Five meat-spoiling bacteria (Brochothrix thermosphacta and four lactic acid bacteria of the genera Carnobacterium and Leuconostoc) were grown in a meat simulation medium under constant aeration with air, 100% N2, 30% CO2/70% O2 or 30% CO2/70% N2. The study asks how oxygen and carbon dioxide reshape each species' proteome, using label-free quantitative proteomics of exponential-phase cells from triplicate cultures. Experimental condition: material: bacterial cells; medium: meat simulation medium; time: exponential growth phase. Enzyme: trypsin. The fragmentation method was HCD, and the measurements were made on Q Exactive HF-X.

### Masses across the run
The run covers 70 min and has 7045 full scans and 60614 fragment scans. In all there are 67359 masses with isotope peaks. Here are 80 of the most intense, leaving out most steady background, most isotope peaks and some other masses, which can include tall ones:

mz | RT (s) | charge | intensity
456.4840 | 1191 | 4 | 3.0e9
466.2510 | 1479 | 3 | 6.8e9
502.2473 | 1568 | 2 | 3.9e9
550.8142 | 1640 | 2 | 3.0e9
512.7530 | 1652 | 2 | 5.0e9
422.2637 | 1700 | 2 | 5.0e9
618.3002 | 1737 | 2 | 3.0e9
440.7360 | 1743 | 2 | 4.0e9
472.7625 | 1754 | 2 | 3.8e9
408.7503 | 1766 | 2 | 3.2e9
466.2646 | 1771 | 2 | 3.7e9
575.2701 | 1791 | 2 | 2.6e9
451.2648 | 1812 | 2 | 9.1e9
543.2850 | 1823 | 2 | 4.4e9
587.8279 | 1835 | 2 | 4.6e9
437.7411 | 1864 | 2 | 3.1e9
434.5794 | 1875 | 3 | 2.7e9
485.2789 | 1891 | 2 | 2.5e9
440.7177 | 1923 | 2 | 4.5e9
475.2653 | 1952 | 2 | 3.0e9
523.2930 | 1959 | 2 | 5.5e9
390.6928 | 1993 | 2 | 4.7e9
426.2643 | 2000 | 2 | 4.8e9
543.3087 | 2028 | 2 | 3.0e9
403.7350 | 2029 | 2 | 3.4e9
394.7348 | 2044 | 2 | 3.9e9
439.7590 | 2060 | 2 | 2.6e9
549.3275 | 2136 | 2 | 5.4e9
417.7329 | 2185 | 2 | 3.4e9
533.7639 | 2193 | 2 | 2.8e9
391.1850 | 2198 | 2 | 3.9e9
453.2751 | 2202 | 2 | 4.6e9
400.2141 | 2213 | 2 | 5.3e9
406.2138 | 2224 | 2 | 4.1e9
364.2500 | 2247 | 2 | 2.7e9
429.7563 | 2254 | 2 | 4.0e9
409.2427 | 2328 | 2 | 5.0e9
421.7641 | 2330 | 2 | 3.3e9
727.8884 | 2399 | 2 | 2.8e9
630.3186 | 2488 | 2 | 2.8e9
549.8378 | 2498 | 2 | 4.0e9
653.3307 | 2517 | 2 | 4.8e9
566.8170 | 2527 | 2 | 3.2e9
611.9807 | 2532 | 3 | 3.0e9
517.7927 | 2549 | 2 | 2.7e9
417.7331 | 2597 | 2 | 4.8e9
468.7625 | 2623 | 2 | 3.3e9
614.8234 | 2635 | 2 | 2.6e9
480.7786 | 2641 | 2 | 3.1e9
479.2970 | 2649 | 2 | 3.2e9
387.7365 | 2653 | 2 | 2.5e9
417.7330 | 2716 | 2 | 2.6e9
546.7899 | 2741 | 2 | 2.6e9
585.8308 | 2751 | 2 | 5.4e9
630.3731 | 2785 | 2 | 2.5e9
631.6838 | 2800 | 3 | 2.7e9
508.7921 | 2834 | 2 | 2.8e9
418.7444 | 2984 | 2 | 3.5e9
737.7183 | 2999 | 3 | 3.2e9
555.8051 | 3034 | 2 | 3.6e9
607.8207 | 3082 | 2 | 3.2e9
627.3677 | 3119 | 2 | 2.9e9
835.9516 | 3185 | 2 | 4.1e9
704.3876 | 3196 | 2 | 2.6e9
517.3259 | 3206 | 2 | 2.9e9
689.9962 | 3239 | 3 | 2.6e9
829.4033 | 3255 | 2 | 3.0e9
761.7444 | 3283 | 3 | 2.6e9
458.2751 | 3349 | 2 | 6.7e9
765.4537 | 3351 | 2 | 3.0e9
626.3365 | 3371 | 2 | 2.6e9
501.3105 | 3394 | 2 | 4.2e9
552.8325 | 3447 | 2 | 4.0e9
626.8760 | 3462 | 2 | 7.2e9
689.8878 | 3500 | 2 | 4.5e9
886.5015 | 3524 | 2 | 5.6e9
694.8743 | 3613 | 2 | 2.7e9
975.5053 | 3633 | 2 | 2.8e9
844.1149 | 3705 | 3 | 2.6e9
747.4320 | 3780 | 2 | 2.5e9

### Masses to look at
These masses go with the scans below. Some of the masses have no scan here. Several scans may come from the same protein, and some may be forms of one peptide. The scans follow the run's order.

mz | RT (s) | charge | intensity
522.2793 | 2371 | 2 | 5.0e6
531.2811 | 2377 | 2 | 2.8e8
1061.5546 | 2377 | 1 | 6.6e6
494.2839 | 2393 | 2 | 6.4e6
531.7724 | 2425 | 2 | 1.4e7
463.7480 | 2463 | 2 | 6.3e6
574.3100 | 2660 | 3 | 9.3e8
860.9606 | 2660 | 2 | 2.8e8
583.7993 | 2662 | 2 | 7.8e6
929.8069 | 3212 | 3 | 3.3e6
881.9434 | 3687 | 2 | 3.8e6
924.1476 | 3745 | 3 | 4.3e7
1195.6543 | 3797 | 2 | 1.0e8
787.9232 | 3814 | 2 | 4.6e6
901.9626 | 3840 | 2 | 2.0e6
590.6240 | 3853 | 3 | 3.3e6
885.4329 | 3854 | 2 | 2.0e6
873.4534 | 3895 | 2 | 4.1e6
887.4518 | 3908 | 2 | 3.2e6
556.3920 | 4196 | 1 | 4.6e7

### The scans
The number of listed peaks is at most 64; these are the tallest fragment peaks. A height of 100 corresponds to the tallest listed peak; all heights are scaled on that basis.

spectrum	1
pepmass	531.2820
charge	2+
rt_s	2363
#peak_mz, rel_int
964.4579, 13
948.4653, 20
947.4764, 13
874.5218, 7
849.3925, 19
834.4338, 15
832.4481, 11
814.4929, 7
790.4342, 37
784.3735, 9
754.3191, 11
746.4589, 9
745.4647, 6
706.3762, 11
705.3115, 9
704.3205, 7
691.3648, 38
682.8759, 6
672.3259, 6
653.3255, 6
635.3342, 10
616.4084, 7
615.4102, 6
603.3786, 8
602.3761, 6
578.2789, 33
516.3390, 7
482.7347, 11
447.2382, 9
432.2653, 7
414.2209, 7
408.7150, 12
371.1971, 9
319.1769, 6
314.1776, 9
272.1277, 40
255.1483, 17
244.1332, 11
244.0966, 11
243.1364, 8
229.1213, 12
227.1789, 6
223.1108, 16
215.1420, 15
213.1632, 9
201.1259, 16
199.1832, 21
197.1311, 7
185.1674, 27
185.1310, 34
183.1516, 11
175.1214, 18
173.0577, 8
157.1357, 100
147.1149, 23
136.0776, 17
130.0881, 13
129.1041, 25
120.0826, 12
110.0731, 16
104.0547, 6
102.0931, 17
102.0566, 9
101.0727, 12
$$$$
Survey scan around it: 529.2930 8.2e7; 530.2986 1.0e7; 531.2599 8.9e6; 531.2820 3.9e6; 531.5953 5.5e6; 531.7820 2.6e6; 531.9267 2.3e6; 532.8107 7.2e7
Best candidate: DGVVIMNASR - 99%
Source protein: D-2-hydroxyacid dehydrogenase (C122C_0985, A0A9Q3SW06)
Assignments: b3 = 272.1277, y6 = 691.3648, y7 = 790.4342, y5 = 578.2789, y1 = 175.1214, a3 = 244.1332, b4 = 371.1971, y4 = 447.2382, b2 = 173.0577, M immonium = 104.0547

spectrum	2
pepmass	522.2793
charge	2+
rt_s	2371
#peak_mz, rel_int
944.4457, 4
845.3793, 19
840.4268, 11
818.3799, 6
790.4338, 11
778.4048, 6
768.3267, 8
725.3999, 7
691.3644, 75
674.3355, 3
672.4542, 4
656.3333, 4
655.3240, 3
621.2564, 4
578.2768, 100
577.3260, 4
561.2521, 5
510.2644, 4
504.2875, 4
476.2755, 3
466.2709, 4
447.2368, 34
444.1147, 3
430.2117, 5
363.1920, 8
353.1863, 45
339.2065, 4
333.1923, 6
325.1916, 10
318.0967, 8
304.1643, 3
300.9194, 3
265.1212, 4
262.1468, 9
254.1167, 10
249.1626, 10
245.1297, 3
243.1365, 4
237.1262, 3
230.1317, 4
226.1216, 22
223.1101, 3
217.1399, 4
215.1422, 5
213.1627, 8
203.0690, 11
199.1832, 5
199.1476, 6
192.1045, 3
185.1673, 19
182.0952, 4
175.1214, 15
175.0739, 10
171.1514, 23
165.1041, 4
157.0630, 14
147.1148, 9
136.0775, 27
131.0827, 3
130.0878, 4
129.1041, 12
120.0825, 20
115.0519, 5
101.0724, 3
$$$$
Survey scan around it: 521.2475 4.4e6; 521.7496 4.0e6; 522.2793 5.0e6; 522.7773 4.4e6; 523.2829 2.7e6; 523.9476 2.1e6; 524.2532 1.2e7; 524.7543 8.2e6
Relative to scan 1, this peptide measures about 18.01 Da lighter. Recurring here: scan 1's y1, y4, y5, y6 and y7. Shifted by that mass: scan 1's b3 to 254.1167, b4 to 353.1863.
Best candidate: D[Dehydrated]GVVIMNASR - 85%; else other - 15%
Source protein: D-2-hydroxyacid dehydrogenase (C122C_0985, A0A9Q3SW06)
Assignments: y5 = 578.2768, y6 = 691.3644, b4 = 353.1863, y4 = 447.2368, int VV-28 = 171.1514, a3 = 226.1216, int VI-28 = 185.1673, y1 = 175.1214, y7 = 790.4338, b3 = 254.1167, a4 = 325.1916, int VI = 213.1627, y3 = 333.1923, int VV = 199.1476, y5-17 = 561.2521, y4-17 = 430.2117, b5 = 466.2709, y2-17 = 245.1297, y6-17 = 674.3355

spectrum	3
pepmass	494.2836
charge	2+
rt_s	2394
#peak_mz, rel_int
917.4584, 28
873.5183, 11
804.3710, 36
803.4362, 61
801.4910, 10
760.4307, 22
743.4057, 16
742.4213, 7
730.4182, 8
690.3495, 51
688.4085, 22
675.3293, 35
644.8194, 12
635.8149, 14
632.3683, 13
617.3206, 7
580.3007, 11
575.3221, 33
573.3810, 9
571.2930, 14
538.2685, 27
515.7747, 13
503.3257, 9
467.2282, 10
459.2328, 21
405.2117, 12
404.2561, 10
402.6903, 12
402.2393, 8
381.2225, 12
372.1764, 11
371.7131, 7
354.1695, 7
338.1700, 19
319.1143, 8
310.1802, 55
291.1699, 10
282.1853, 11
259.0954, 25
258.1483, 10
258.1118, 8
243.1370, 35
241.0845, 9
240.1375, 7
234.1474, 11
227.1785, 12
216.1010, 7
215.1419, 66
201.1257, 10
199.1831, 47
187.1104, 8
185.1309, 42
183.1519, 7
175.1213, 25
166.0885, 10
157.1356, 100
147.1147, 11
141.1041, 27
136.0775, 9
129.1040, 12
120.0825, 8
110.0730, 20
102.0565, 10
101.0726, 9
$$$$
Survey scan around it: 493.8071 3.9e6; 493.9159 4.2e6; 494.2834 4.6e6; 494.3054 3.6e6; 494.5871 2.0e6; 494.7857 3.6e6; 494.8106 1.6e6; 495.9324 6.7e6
Best candidate: AIIDGLNSGK - 99%
Source protein: D-2-hydroxyacid dehydrogenase (C122C_0985, A0A9Q3SW06)
Assignments: a2 = 157.1356, y8 = 803.4362, y7 = 690.3495, b2 = 185.1309, y6 = 575.3221, y4 = 405.2117, y1-18 = 129.1040, y1 = 147.1147, y3 = 291.1699, y2-17 = 187.1104

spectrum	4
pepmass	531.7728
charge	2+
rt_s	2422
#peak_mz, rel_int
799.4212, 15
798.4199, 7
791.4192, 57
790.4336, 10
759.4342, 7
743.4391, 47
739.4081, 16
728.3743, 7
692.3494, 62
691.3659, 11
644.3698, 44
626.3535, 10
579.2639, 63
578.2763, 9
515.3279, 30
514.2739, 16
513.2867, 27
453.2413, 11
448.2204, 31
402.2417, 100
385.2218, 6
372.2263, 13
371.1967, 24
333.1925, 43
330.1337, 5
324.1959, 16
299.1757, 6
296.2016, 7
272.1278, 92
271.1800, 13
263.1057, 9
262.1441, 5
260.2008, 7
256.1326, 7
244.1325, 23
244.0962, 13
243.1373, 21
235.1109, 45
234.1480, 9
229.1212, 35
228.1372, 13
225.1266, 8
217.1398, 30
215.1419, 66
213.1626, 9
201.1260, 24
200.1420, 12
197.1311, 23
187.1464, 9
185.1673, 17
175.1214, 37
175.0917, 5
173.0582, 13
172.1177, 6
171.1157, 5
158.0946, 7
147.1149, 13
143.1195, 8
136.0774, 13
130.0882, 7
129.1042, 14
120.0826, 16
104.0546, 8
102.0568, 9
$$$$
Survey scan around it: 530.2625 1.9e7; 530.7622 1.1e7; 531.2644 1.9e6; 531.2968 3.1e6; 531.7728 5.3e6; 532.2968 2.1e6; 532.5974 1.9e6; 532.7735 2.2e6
Compared with scan 1, this peptide measures about 0.98 Da heavier. The peaks in common include scan 1's b2, b3, b4 and y1. Moved by the same mass: that scan's y4 to 448.2204, y5 to 579.2639, y6 to 692.3494, y7 to 791.4192.
Best candidate: DGVVIMN[Deamidated]ASR - 99%
Source protein: D-2-hydroxyacid dehydrogenase (C122C_0985, A0A9Q3SW06)
Assignments: b3 = 272.1278, y5 = 579.2639, y6 = 692.3494, y7 = 791.4192, y3 = 333.1925, y1 = 175.1214, y4 = 448.2204, b4 = 371.1967, a3 = 244.1325, b2 = 173.0582, M immonium = 104.0546, y1-17 = 158.0946

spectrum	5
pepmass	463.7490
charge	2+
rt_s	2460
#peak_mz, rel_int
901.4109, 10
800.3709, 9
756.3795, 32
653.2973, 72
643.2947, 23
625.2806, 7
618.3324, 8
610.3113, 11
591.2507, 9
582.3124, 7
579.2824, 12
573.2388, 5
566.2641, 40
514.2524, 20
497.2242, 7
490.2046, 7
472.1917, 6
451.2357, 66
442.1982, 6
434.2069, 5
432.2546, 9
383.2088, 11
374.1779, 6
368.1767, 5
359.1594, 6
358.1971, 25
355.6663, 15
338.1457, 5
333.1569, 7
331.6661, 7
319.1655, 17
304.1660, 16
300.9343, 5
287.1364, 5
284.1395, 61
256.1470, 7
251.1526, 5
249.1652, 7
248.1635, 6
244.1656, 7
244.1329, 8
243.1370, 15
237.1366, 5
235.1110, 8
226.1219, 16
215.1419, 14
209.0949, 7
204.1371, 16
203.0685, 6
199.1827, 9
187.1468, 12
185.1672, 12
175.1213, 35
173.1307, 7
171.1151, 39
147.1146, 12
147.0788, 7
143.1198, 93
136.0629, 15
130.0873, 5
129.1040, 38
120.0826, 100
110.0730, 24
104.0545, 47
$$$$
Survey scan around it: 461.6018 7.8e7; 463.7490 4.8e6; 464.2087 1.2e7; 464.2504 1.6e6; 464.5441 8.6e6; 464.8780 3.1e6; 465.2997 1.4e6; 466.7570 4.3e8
Best candidate: AVLEMVHQ - 99%
Source protein: D-2-hydroxyacid dehydrogenase (C122C_0985, A0A9Q3SW06)
Assignments: a2 = 143.1198, y2 = 284.1395, M immonium = 104.0545, b2 = 171.1151, y6 = 756.3795, H immonium = 110.0730, y5 = 643.2947, y4 = 514.2524, y3 = 383.2088, y5-18 = 625.2806, y4-17 = 497.2242, y1 = 147.0788, int LEM = 374.1779

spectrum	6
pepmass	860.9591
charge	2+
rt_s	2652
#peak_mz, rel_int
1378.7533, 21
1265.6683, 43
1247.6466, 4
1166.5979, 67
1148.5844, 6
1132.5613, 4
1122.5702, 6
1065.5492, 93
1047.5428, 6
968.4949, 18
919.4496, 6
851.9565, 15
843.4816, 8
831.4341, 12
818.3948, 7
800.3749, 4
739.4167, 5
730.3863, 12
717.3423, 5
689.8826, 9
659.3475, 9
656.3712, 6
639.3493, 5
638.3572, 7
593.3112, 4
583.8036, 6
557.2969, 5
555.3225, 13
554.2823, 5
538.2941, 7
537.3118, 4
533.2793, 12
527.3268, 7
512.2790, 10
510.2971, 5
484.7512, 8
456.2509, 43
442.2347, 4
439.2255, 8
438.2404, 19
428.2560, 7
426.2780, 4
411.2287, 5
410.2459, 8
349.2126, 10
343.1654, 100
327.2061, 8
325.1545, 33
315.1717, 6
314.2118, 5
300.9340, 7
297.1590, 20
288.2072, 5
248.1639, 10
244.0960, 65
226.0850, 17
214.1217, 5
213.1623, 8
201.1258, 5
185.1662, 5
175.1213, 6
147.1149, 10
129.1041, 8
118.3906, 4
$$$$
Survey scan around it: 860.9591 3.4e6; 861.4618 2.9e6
Best candidate: ENVLVTPHTAFYTTK - 99%
Source protein: D-2-hydroxyacid dehydrogenase (C122C_0985, A0A9Q3SW06)
Assignments: b3 = 343.1654, y9 = 1065.5492, y10 = 1166.5979, b2 = 244.0960, y11 = 1265.6683, b4 = 456.2509, b3-18 = 325.1545, y12 = 1378.7533, b4-18 = 438.2404, y8 = 968.4949, b2-18 = 226.0850, parent-18^2+ = 851.9565, b5 = 555.3225, y9^2+ = 533.2793, y6 = 730.3863, y7 = 831.4341, y1 = 147.1149, y2 = 248.1639, y3 = 349.2126, y4 = 512.2790, y12^2+ = 689.8826, y5 = 659.3475, int VL = 213.1623, y8^2+ = 484.7512, b4-17 = 439.2255, int NVL = 327.2061, y1-18 = 129.1041, a4 = 428.2560, b6-18 = 638.3572, b5-17 = 538.2941, a5 = 527.3268, y10^2+ = 583.8036, y9-18 = 1047.5428, b6 = 656.3712, a3 = 315.1717, y10-18 = 1148.5844, b6-17 = 639.3493, y13^2+ = 739.4167, int PHTAFY = 717.3423, int NV = 214.1217, int VT = 201.1258, int LVT = 314.2118, int PHTAF = 554.2823, int VL-28 = 185.1662, b5-18 = 537.3118, y11-18 = 1247.6466, int NVLV = 426.2780

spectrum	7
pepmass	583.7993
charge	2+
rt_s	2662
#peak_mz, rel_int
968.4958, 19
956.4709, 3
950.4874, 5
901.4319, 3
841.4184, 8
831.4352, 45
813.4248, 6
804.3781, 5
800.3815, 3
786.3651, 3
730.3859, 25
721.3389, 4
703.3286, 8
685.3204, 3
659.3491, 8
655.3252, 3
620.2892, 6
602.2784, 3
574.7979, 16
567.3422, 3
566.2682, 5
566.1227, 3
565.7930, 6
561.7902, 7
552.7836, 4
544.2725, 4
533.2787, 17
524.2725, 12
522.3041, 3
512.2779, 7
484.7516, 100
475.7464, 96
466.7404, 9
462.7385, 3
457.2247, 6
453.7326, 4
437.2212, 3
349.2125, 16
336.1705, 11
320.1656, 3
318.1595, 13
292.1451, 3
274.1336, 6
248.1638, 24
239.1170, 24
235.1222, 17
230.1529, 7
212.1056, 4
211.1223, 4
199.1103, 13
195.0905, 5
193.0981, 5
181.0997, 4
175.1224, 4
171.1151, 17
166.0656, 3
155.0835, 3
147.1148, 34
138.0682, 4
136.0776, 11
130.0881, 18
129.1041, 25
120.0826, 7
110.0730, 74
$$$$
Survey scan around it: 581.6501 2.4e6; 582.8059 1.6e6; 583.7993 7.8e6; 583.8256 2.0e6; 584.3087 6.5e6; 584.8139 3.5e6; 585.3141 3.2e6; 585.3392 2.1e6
Against scan 6, this peptide measures about 554.32 Da lighter. The peaks in common include scan 6's y3, y4, y5, y6, y7, y8, y8^2+ and y9^2+.
Best candidate: TPHTAFYTTK - 90%
Source protein: D-2-hydroxyacid dehydrogenase (C122C_0985, A0A9Q3SW06)
Assignments: y8^2+ = 484.7516, y8-18^2+ = 475.7464, H immonium = 110.0730, y7 = 831.4352, y1 = 147.1148, y1-18 = 129.1041, y6 = 730.3859, y2 = 248.1638, int HT = 239.1170, y8 = 968.4958, y1-17 = 130.0881, a2 = 171.1151, int PH = 235.1222, y9^2+ = 533.2787, parent-18^2+ = 574.7979, y3 = 349.2125, b2 = 199.1103, b3-18 = 318.1595, y9-18^2+ = 524.2725, b3 = 336.1705, Y immonium = 136.0776, y5 = 659.3491, y4 = 512.2779, y2-18 = 230.1529, F immonium = 120.0826, y7-18 = 813.4248, int HTAF = 457.2247, y8-18 = 950.4874, int HT-28 = 211.1223, b2-18 = 181.0997, b6 = 655.3252, b7-18 = 800.3815, b8-18 = 901.4319, int TAF = 320.1656, b4 = 437.2212

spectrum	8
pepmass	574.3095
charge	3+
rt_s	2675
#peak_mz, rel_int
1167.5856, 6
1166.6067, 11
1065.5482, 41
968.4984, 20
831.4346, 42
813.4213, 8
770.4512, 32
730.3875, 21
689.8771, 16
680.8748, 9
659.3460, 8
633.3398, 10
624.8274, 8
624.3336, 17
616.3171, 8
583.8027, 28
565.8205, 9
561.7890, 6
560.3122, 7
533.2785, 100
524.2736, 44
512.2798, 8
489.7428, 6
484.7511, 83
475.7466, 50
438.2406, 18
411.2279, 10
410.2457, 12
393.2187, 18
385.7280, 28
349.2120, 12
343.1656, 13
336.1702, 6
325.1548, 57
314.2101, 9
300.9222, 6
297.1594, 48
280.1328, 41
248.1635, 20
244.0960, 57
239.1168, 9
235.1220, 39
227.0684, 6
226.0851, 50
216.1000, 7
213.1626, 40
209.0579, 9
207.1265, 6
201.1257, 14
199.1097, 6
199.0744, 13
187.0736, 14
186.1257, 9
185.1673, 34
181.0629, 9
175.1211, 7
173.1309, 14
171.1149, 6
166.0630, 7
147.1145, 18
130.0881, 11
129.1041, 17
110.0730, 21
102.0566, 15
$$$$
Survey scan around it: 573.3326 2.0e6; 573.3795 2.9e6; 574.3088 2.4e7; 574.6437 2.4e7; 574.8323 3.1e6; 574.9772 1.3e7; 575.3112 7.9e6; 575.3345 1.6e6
The same neutral mass as scan 6, at another charge and at about the same time. Shared peaks include that scan's y7, y8, y8^2+, y9, y9^2+, y10, y10^2+ and y12^2+.
Best candidate: ENVLVTPHTAFYTTK - 99%
Source protein: D-2-hydroxyacid dehydrogenase (C122C_0985, A0A9Q3SW06)
Assignments: y9^2+ = 533.2785, y8^2+ = 484.7511, b3-18 = 325.1548, b2 = 244.0960, y8-18^2+ = 475.7466, b2-18 = 226.0851, y9-18^2+ = 524.2736, y7 = 831.4346, y9 = 1065.5482, int VL = 213.1626, int PH = 235.1220, int VL-28 = 185.1673, y10^2+ = 583.8027, y6 = 730.3875, H immonium = 110.0730, y8 = 968.4984, y2 = 248.1635, b4-18 = 438.2406, y1 = 147.1145, y11-18^2+ = 624.3336, y1-18 = 129.1041, y12^2+ = 689.8771, a1 = 102.0566, int VT-28 = 173.1309, int VT = 201.1257, b3 = 343.1656, y3 = 349.2120, y10 = 1166.6067, y1-17 = 130.0881, y11^2+ = 633.3398, int LVT = 314.2101, y12-18^2+ = 680.8748, int HT = 239.1168, y11-17^2+ = 624.8274, y4 = 512.2798, y5 = 659.3460, y7-18 = 813.4213, a2 = 216.1000, int TPH = 336.1702, int PH-28 = 207.1265, int TP = 199.1097, b2-17 = 227.0684, int TP-28 = 171.1149

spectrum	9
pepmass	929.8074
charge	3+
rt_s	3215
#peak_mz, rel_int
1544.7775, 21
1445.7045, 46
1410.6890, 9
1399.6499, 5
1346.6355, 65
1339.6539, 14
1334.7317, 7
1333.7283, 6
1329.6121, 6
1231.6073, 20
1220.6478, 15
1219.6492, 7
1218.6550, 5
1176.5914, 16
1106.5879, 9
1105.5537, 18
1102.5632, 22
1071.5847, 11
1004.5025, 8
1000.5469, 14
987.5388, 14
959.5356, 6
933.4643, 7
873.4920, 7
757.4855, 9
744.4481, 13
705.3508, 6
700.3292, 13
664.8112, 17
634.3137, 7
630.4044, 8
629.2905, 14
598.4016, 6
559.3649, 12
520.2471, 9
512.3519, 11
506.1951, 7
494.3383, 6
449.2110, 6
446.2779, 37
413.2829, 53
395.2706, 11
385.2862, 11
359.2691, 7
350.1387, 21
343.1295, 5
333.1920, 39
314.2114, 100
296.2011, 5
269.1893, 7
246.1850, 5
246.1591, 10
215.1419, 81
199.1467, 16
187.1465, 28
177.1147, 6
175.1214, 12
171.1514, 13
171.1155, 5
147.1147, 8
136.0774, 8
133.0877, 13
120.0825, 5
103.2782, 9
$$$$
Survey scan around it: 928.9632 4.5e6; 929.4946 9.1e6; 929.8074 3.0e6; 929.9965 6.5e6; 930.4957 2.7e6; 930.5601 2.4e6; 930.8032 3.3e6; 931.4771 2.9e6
Best candidate: AVLEMVHQSM[Oxidation]DAAVAFAN[Deamidated]GETPAIAVK - 65%; else AVLEM[Oxidation]VHQSMDAAVAFAN[Deamidated]GETPAIAVK - 20%; else other - 15%
The fragments leave the site open.
Source protein: D-2-hydroxyacid dehydrogenase (C122C_0985, A0A9Q3SW06)
Assignments (best match): y4-17 = 413.2829, b12^2+ = 664.8112, y10 = 1000.5469, b11^2+ = 629.2905, b13^2+ = 700.3292, y11 = 1071.5847, y1 = 147.1147, y20^2+ = 1004.5025, y12 M+1 = 1219.6492, y6 = 598.4016, F immonium = 120.0825, b13 = 1399.6499, y2 = 246.1850, y12 = 1218.6550, b2 = 171.1155

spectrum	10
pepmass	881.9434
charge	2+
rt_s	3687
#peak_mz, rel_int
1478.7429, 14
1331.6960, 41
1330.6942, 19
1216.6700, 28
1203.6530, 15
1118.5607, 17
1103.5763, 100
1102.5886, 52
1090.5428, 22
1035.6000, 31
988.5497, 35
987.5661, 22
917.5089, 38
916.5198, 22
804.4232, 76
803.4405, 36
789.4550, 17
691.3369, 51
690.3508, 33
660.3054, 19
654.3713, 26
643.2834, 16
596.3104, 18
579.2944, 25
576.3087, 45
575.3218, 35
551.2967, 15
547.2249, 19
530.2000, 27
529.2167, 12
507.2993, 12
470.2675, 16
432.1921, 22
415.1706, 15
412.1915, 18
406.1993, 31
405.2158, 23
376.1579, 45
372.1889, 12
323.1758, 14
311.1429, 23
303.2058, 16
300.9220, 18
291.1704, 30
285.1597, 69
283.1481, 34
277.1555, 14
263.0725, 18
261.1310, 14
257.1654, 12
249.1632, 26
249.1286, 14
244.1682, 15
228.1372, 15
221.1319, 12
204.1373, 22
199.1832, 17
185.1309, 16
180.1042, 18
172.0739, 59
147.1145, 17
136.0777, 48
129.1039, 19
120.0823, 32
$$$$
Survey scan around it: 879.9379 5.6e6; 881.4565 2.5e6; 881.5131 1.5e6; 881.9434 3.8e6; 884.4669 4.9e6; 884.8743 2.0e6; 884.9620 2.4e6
Best candidate: GNLM[Oxidation]DIDAIIDGLN[Deamidated]SGK - 90%
Source protein: D-2-hydroxyacid dehydrogenase (C122C_0985, A0A9Q3SW06)
Assignments: y11 = 1103.5763, y8 = 804.4232, b3 = 285.1597, b2 = 172.0739, y7 = 691.3369, y6 = 576.3087, int LM[Oxidation]D = 376.1579, y13 = 1331.6960, y9 = 917.5089, y10 = 988.5497, y4 = 406.1993, y3 = 291.1704, y12 = 1216.6700, b5-17 = 530.2000, y2 = 204.1373, b4 = 432.1921, b6 = 660.3054, y1-18 = 129.1039, b5 = 547.2249, int M[Oxidation]D = 263.0725, b6-64 = 596.3104, y1 = 147.1145, int AI = 185.1309, b6-17 = 643.2834, b4-17 = 415.1706, int NL = 228.1372, int LM[Oxidation] = 261.1310, y14 = 1478.7429, a3 = 257.1654, b5-18 = 529.2167

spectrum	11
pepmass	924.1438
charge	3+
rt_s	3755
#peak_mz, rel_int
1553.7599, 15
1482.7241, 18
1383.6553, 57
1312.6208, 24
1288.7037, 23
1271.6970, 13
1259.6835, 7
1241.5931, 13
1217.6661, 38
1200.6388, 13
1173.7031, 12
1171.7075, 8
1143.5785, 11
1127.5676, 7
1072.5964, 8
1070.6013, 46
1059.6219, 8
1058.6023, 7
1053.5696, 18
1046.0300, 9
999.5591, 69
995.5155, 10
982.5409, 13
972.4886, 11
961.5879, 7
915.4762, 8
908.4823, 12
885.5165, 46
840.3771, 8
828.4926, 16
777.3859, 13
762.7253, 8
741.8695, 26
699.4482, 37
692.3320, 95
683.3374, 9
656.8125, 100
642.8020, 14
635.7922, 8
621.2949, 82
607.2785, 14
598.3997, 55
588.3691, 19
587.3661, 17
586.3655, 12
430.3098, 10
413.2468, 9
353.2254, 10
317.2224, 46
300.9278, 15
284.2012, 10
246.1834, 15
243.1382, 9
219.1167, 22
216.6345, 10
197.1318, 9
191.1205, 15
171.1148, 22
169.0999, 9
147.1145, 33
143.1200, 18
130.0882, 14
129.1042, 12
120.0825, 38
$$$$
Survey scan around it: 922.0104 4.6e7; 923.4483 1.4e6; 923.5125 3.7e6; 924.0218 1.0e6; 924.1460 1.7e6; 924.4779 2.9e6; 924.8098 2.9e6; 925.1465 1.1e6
Best candidate: AVLEMVHQSMDAAVAFANGETPAIAVK - 99%
Source protein: D-2-hydroxyacid dehydrogenase (C122C_0985, A0A9Q3SW06)
Assignments: b12^2+ = 656.8125, b13^2+ = 692.3320, b11^2+ = 621.2949, y10 = 999.5591, b13 = 1383.6553, y6 = 598.3997, y9 = 885.5165, y3 = 317.2224, y11 = 1070.6013, y12 = 1217.6661, F immonium = 120.0825, y7 = 699.4482, y1 = 147.1145, b14^2+ = 741.8695, b12 = 1312.6208, y13 = 1288.7037, int AF = 219.1167, b2 = 171.1148, a2 = 143.1200, b14 = 1482.7241, y11-17 = 1053.5696, y8 = 828.4926, y2 = 246.1834, int AF-28 = 191.1205, b15 = 1553.7599, y1-17 = 130.0882, y10-17 = 982.5409, y12-17 = 1200.6388, b15^2+ = 777.3859, b8 = 908.4823, y1-18 = 129.1042, b3 = 284.2012, int PAIA = 353.2254, b9 = 995.5155, y4 = 430.3098, int PA = 169.0999, int LE = 243.1382, b4 = 413.2468

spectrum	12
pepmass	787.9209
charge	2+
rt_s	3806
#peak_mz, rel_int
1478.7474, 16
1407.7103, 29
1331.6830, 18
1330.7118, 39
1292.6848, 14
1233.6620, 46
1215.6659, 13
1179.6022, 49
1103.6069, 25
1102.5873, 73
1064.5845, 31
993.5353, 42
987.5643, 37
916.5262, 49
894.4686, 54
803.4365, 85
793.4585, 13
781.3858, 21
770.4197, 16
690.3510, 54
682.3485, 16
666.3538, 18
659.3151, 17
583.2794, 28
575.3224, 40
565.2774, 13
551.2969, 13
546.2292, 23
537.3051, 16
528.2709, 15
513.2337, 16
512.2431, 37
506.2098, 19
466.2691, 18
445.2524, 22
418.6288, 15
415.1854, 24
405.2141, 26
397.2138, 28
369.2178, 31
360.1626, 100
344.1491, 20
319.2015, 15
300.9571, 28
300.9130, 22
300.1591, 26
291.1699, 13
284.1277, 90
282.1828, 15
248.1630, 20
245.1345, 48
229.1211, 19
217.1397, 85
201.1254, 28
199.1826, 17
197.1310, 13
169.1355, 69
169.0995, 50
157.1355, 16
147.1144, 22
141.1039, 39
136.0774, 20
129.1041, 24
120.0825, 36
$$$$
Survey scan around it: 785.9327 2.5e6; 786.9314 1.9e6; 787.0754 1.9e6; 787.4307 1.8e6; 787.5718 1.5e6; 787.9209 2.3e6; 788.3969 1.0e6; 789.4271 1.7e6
Against scan 3, the neutral mass is about 587.27 Da heavier. The peaks in common include scan 3's y1, y3, y4, y6, y7 and y8.
Best candidate: LMDIDAIIDGLNSGK - 99%
Source protein: D-2-hydroxyacid dehydrogenase (C122C_0985, A0A9Q3SW06)
Assignments: b3 = 360.1626, y8 = 803.4365, a2 = 217.1397, y11 = 1102.5873, y7 = 690.3510, y9 = 916.5262, b2 = 245.1345, y6 = 575.3224, y13 = 1330.7118, y10 = 987.5643, y4 = 405.2141, int IDA = 300.1591, int DIDA = 415.1854, y1-18 = 129.1041, y1 = 147.1144, int DID = 344.1491, b6 = 659.3151, y12 = 1215.6659, y3 = 291.1699

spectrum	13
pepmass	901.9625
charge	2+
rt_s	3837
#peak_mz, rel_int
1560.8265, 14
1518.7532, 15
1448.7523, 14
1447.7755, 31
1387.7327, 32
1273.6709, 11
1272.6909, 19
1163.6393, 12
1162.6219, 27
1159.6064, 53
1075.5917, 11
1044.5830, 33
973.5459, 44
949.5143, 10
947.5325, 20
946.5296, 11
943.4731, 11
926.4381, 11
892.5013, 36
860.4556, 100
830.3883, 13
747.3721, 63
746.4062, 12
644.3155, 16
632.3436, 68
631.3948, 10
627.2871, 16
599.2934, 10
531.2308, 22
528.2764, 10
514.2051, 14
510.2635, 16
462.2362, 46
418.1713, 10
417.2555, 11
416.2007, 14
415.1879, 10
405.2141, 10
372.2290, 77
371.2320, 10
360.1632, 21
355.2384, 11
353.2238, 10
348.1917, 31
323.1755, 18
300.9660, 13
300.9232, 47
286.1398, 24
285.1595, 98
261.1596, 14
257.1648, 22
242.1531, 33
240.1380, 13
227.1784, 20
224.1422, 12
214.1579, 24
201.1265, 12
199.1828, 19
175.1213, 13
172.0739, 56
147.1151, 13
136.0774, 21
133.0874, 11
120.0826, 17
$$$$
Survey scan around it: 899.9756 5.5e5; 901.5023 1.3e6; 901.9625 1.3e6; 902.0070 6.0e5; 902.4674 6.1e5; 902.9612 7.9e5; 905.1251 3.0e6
Best candidate: no confident match

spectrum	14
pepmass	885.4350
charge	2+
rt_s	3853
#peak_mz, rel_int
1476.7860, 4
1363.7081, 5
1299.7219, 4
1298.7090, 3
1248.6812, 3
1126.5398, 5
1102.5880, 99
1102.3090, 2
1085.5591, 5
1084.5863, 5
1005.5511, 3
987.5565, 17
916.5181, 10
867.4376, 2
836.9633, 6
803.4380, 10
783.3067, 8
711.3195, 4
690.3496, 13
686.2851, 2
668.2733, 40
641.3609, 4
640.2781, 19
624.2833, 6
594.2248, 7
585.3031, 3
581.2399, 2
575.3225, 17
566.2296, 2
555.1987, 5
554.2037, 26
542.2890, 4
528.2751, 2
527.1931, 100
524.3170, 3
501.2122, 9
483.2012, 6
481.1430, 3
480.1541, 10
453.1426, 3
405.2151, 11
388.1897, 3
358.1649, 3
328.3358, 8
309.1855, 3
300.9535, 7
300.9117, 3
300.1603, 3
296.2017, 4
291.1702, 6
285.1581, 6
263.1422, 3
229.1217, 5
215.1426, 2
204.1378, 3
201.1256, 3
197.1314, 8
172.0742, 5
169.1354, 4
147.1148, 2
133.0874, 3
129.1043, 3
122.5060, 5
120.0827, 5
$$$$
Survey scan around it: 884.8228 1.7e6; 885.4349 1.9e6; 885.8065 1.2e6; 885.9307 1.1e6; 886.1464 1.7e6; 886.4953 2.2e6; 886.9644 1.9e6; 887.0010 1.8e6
Compared with scan 12, the neutral mass is about 195.03 Da heavier. Recurring here: scan 12's y3, y4, y6, y7, y8, y9, y10 and y11.
Best candidate: GNLMDIDAIIDGLNSGK, carrying an aluminium ion in place of three protons (+23.958 Da) at an undetermined site - 90%
Source protein: D-2-hydroxyacid dehydrogenase (C122C_0985, A0A9Q3SW06)
Assignments: y11 = 1102.5880, b6 = 668.2733, a6 = 640.2781, y10 = 987.5565, y6 = 575.3225, y7 = 690.3496, y4 = 405.2151, y8 = 803.4380, y9 = 916.5181, b7 = 783.3067, b3 = 285.1581, y3 = 291.1702, y11-18 = 1084.5863, y11-17 = 1085.5591, b2 = 172.0742, int ID = 229.1217, int ID-28 = 201.1256, y2 = 204.1378, y1-18 = 129.1043, int IDA = 300.1603, y4-17 = 388.1897, y1 = 147.1148

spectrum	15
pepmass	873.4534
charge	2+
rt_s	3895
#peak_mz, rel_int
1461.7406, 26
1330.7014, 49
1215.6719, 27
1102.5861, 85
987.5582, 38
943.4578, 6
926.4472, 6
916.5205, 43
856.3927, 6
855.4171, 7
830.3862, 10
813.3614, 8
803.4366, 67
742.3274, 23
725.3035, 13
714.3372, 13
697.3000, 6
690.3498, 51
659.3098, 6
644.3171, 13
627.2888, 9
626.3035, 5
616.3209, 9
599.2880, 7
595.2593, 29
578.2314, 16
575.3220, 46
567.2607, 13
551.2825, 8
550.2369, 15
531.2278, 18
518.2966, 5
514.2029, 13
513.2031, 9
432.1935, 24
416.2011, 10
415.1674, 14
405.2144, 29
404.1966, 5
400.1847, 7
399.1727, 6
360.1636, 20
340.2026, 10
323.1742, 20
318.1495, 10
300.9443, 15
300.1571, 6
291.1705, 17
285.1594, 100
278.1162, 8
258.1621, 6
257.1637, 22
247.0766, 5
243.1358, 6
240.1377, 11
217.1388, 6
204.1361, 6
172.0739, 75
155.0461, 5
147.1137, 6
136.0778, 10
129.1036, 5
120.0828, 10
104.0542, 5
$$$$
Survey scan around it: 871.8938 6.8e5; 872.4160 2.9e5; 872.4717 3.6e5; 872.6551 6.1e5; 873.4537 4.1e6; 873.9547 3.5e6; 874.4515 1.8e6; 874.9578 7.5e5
Compared with scan 14, this peptide measures about 23.96 Da lighter. Shared peaks include that scan's y3, y4, y6, y7, y8, y9, y10 and y11. Shifted by that mass: scan 14's b6 to 644.3171.
Best candidate: GNLMDIDAIIDGLNSGK - 99%
Source protein: D-2-hydroxyacid dehydrogenase (C122C_0985, A0A9Q3SW06)
Assignments: b3 = 285.1594, y11 = 1102.5861, b2 = 172.0739, y8 = 803.4366, y7 = 690.3498, y13 = 1330.7014, y6 = 575.3220, y9 = 916.5205, y10 = 987.5582, y4 = 405.2144, y12 = 1215.6719, y14 = 1461.7406, a3 = 257.1637, int LMD = 360.1636, b5 = 531.2278, y3 = 291.1705, b5-17 = 514.2029, b6 = 644.3171, b4 = 416.2011, b8 = 830.3862, b6-17 = 627.2888, a6 = 616.3209, b8-17 = 813.3614, int DGLN = 400.1847, b4-17 = 399.1727, b9 = 943.4578, b9-17 = 926.4472, y1 = 147.1137, int IDA = 300.1571, y2 = 204.1361, b2-17 = 155.0461, M immonium = 104.0542, y1-18 = 129.1036, int MD = 247.0766, b6-18 = 626.3035, y5 = 518.2966

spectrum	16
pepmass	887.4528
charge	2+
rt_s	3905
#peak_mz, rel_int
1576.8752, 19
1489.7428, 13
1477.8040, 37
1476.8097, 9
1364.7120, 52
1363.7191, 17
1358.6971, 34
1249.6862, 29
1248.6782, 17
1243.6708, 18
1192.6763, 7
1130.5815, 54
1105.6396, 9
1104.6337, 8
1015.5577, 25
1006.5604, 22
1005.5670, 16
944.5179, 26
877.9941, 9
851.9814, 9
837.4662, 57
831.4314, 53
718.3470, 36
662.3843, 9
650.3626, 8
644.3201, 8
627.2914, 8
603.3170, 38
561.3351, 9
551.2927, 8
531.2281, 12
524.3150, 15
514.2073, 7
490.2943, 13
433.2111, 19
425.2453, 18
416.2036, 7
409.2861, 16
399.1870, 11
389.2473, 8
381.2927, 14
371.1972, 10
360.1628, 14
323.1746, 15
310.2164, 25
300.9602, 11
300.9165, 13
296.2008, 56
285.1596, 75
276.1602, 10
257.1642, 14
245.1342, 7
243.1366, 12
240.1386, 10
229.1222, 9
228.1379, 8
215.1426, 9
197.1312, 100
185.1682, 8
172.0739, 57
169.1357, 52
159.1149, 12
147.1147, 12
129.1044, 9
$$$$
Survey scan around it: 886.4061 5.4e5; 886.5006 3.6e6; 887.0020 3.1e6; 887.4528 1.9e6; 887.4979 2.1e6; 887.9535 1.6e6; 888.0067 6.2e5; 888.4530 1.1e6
Compared with scan 15, this peptide measures about 28.00 Da heavier. The peaks in common include scan 15's b2, b3, b4, b5, b6 and y1. Moved by the same mass: that scan's y4 to 433.2111, y6 to 603.3170, y7 to 718.3470, y8 to 831.4314, y9 to 944.5179.
Best candidate: GNLMDIDAIIDGLNS[Formyl]GK - 85%; else other - 15%
Source protein: D-2-hydroxyacid dehydrogenase (C122C_0985, A0A9Q3SW06)
Assignments: b3 = 285.1596, b2 = 172.0739, y11 = 1130.5815, y8 = 831.4314, y6 = 603.3170, y7 = 718.3470, y13 = 1358.6971, y9 = 944.5179, y10 = 1015.5577, y4 = 433.2111, y12 = 1243.6708, a3 = 257.1642, int LMD = 360.1628, y14 = 1489.7428, b5 = 531.2281, y1 = 147.1147, y1-18 = 129.1044, b6 = 644.3201, b6-17 = 627.2914, b4 = 416.2036, b5-17 = 514.2073

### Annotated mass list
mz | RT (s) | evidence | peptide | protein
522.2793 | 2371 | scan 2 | D[Dehydrated]GVVIMNASR | D-2-hydroxyacid dehydrogenase (A0A9Q3SW06)
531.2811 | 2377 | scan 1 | DGVVIMNASR | D-2-hydroxyacid dehydrogenase (A0A9Q3SW06)
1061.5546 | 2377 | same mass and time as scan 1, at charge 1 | DGVVIMNASR | D-2-hydroxyacid dehydrogenase (A0A9Q3SW06)
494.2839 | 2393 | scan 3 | AIIDGLNSGK | D-2-hydroxyacid dehydrogenase (A0A9Q3SW06)
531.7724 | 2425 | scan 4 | DGVVIMN[Deamidated]ASR | D-2-hydroxyacid dehydrogenase (A0A9Q3SW06)
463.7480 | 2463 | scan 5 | AVLEMVHQ | D-2-hydroxyacid dehydrogenase (A0A9Q3SW06)
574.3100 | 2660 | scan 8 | ENVLVTPHTAFYTTK | D-2-hydroxyacid dehydrogenase (A0A9Q3SW06)
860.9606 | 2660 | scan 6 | ENVLVTPHTAFYTTK | D-2-hydroxyacid dehydrogenase (A0A9Q3SW06)
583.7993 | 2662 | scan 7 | TPHTAFYTTK | D-2-hydroxyacid dehydrogenase (A0A9Q3SW06)
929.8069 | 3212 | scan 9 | AVLEMVHQSM[Oxidation]DAAVAFAN[Deamidated]GETPAIAVK (site uncertain) | D-2-hydroxyacid dehydrogenase (A0A9Q3SW06)
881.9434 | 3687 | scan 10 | GNLM[Oxidation]DIDAIIDGLN[Deamidated]SGK | D-2-hydroxyacid dehydrogenase (A0A9Q3SW06)
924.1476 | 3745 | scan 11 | AVLEMVHQSMDAAVAFANGETPAIAVK | D-2-hydroxyacid dehydrogenase (A0A9Q3SW06)
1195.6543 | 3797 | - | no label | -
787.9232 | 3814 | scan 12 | LMDIDAIIDGLNSGK | D-2-hydroxyacid dehydrogenase (A0A9Q3SW06)
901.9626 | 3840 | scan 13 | no label | -
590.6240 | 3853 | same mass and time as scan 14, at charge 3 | GNLMDIDAIIDGLNSGK + an aluminium ion in place of three protons (+23.958 Da) (site open) | D-2-hydroxyacid dehydrogenase (A0A9Q3SW06)
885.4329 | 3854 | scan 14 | GNLMDIDAIIDGLNSGK with an aluminium ion in place of three protons (+23.958 Da); the site is not settled | D-2-hydroxyacid dehydrogenase (A0A9Q3SW06)
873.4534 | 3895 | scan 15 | GNLMDIDAIIDGLNSGK | D-2-hydroxyacid dehydrogenase (A0A9Q3SW06)
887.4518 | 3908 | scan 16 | GNLMDIDAIIDGLNS[Formyl]GK | D-2-hydroxyacid dehydrogenase (A0A9Q3SW06)
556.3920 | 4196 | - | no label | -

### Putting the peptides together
- Scans 1, 2, 3, 4, 5, 6, 7, 8, 9, 10, 11, 12, 14, 15 and 16: 8 peptides of D-2-hydroxyacid dehydrogenase (C122C_0985, A0A9Q3SW06). These scans cover residues 226-252 and 289-330 of its 331 residues.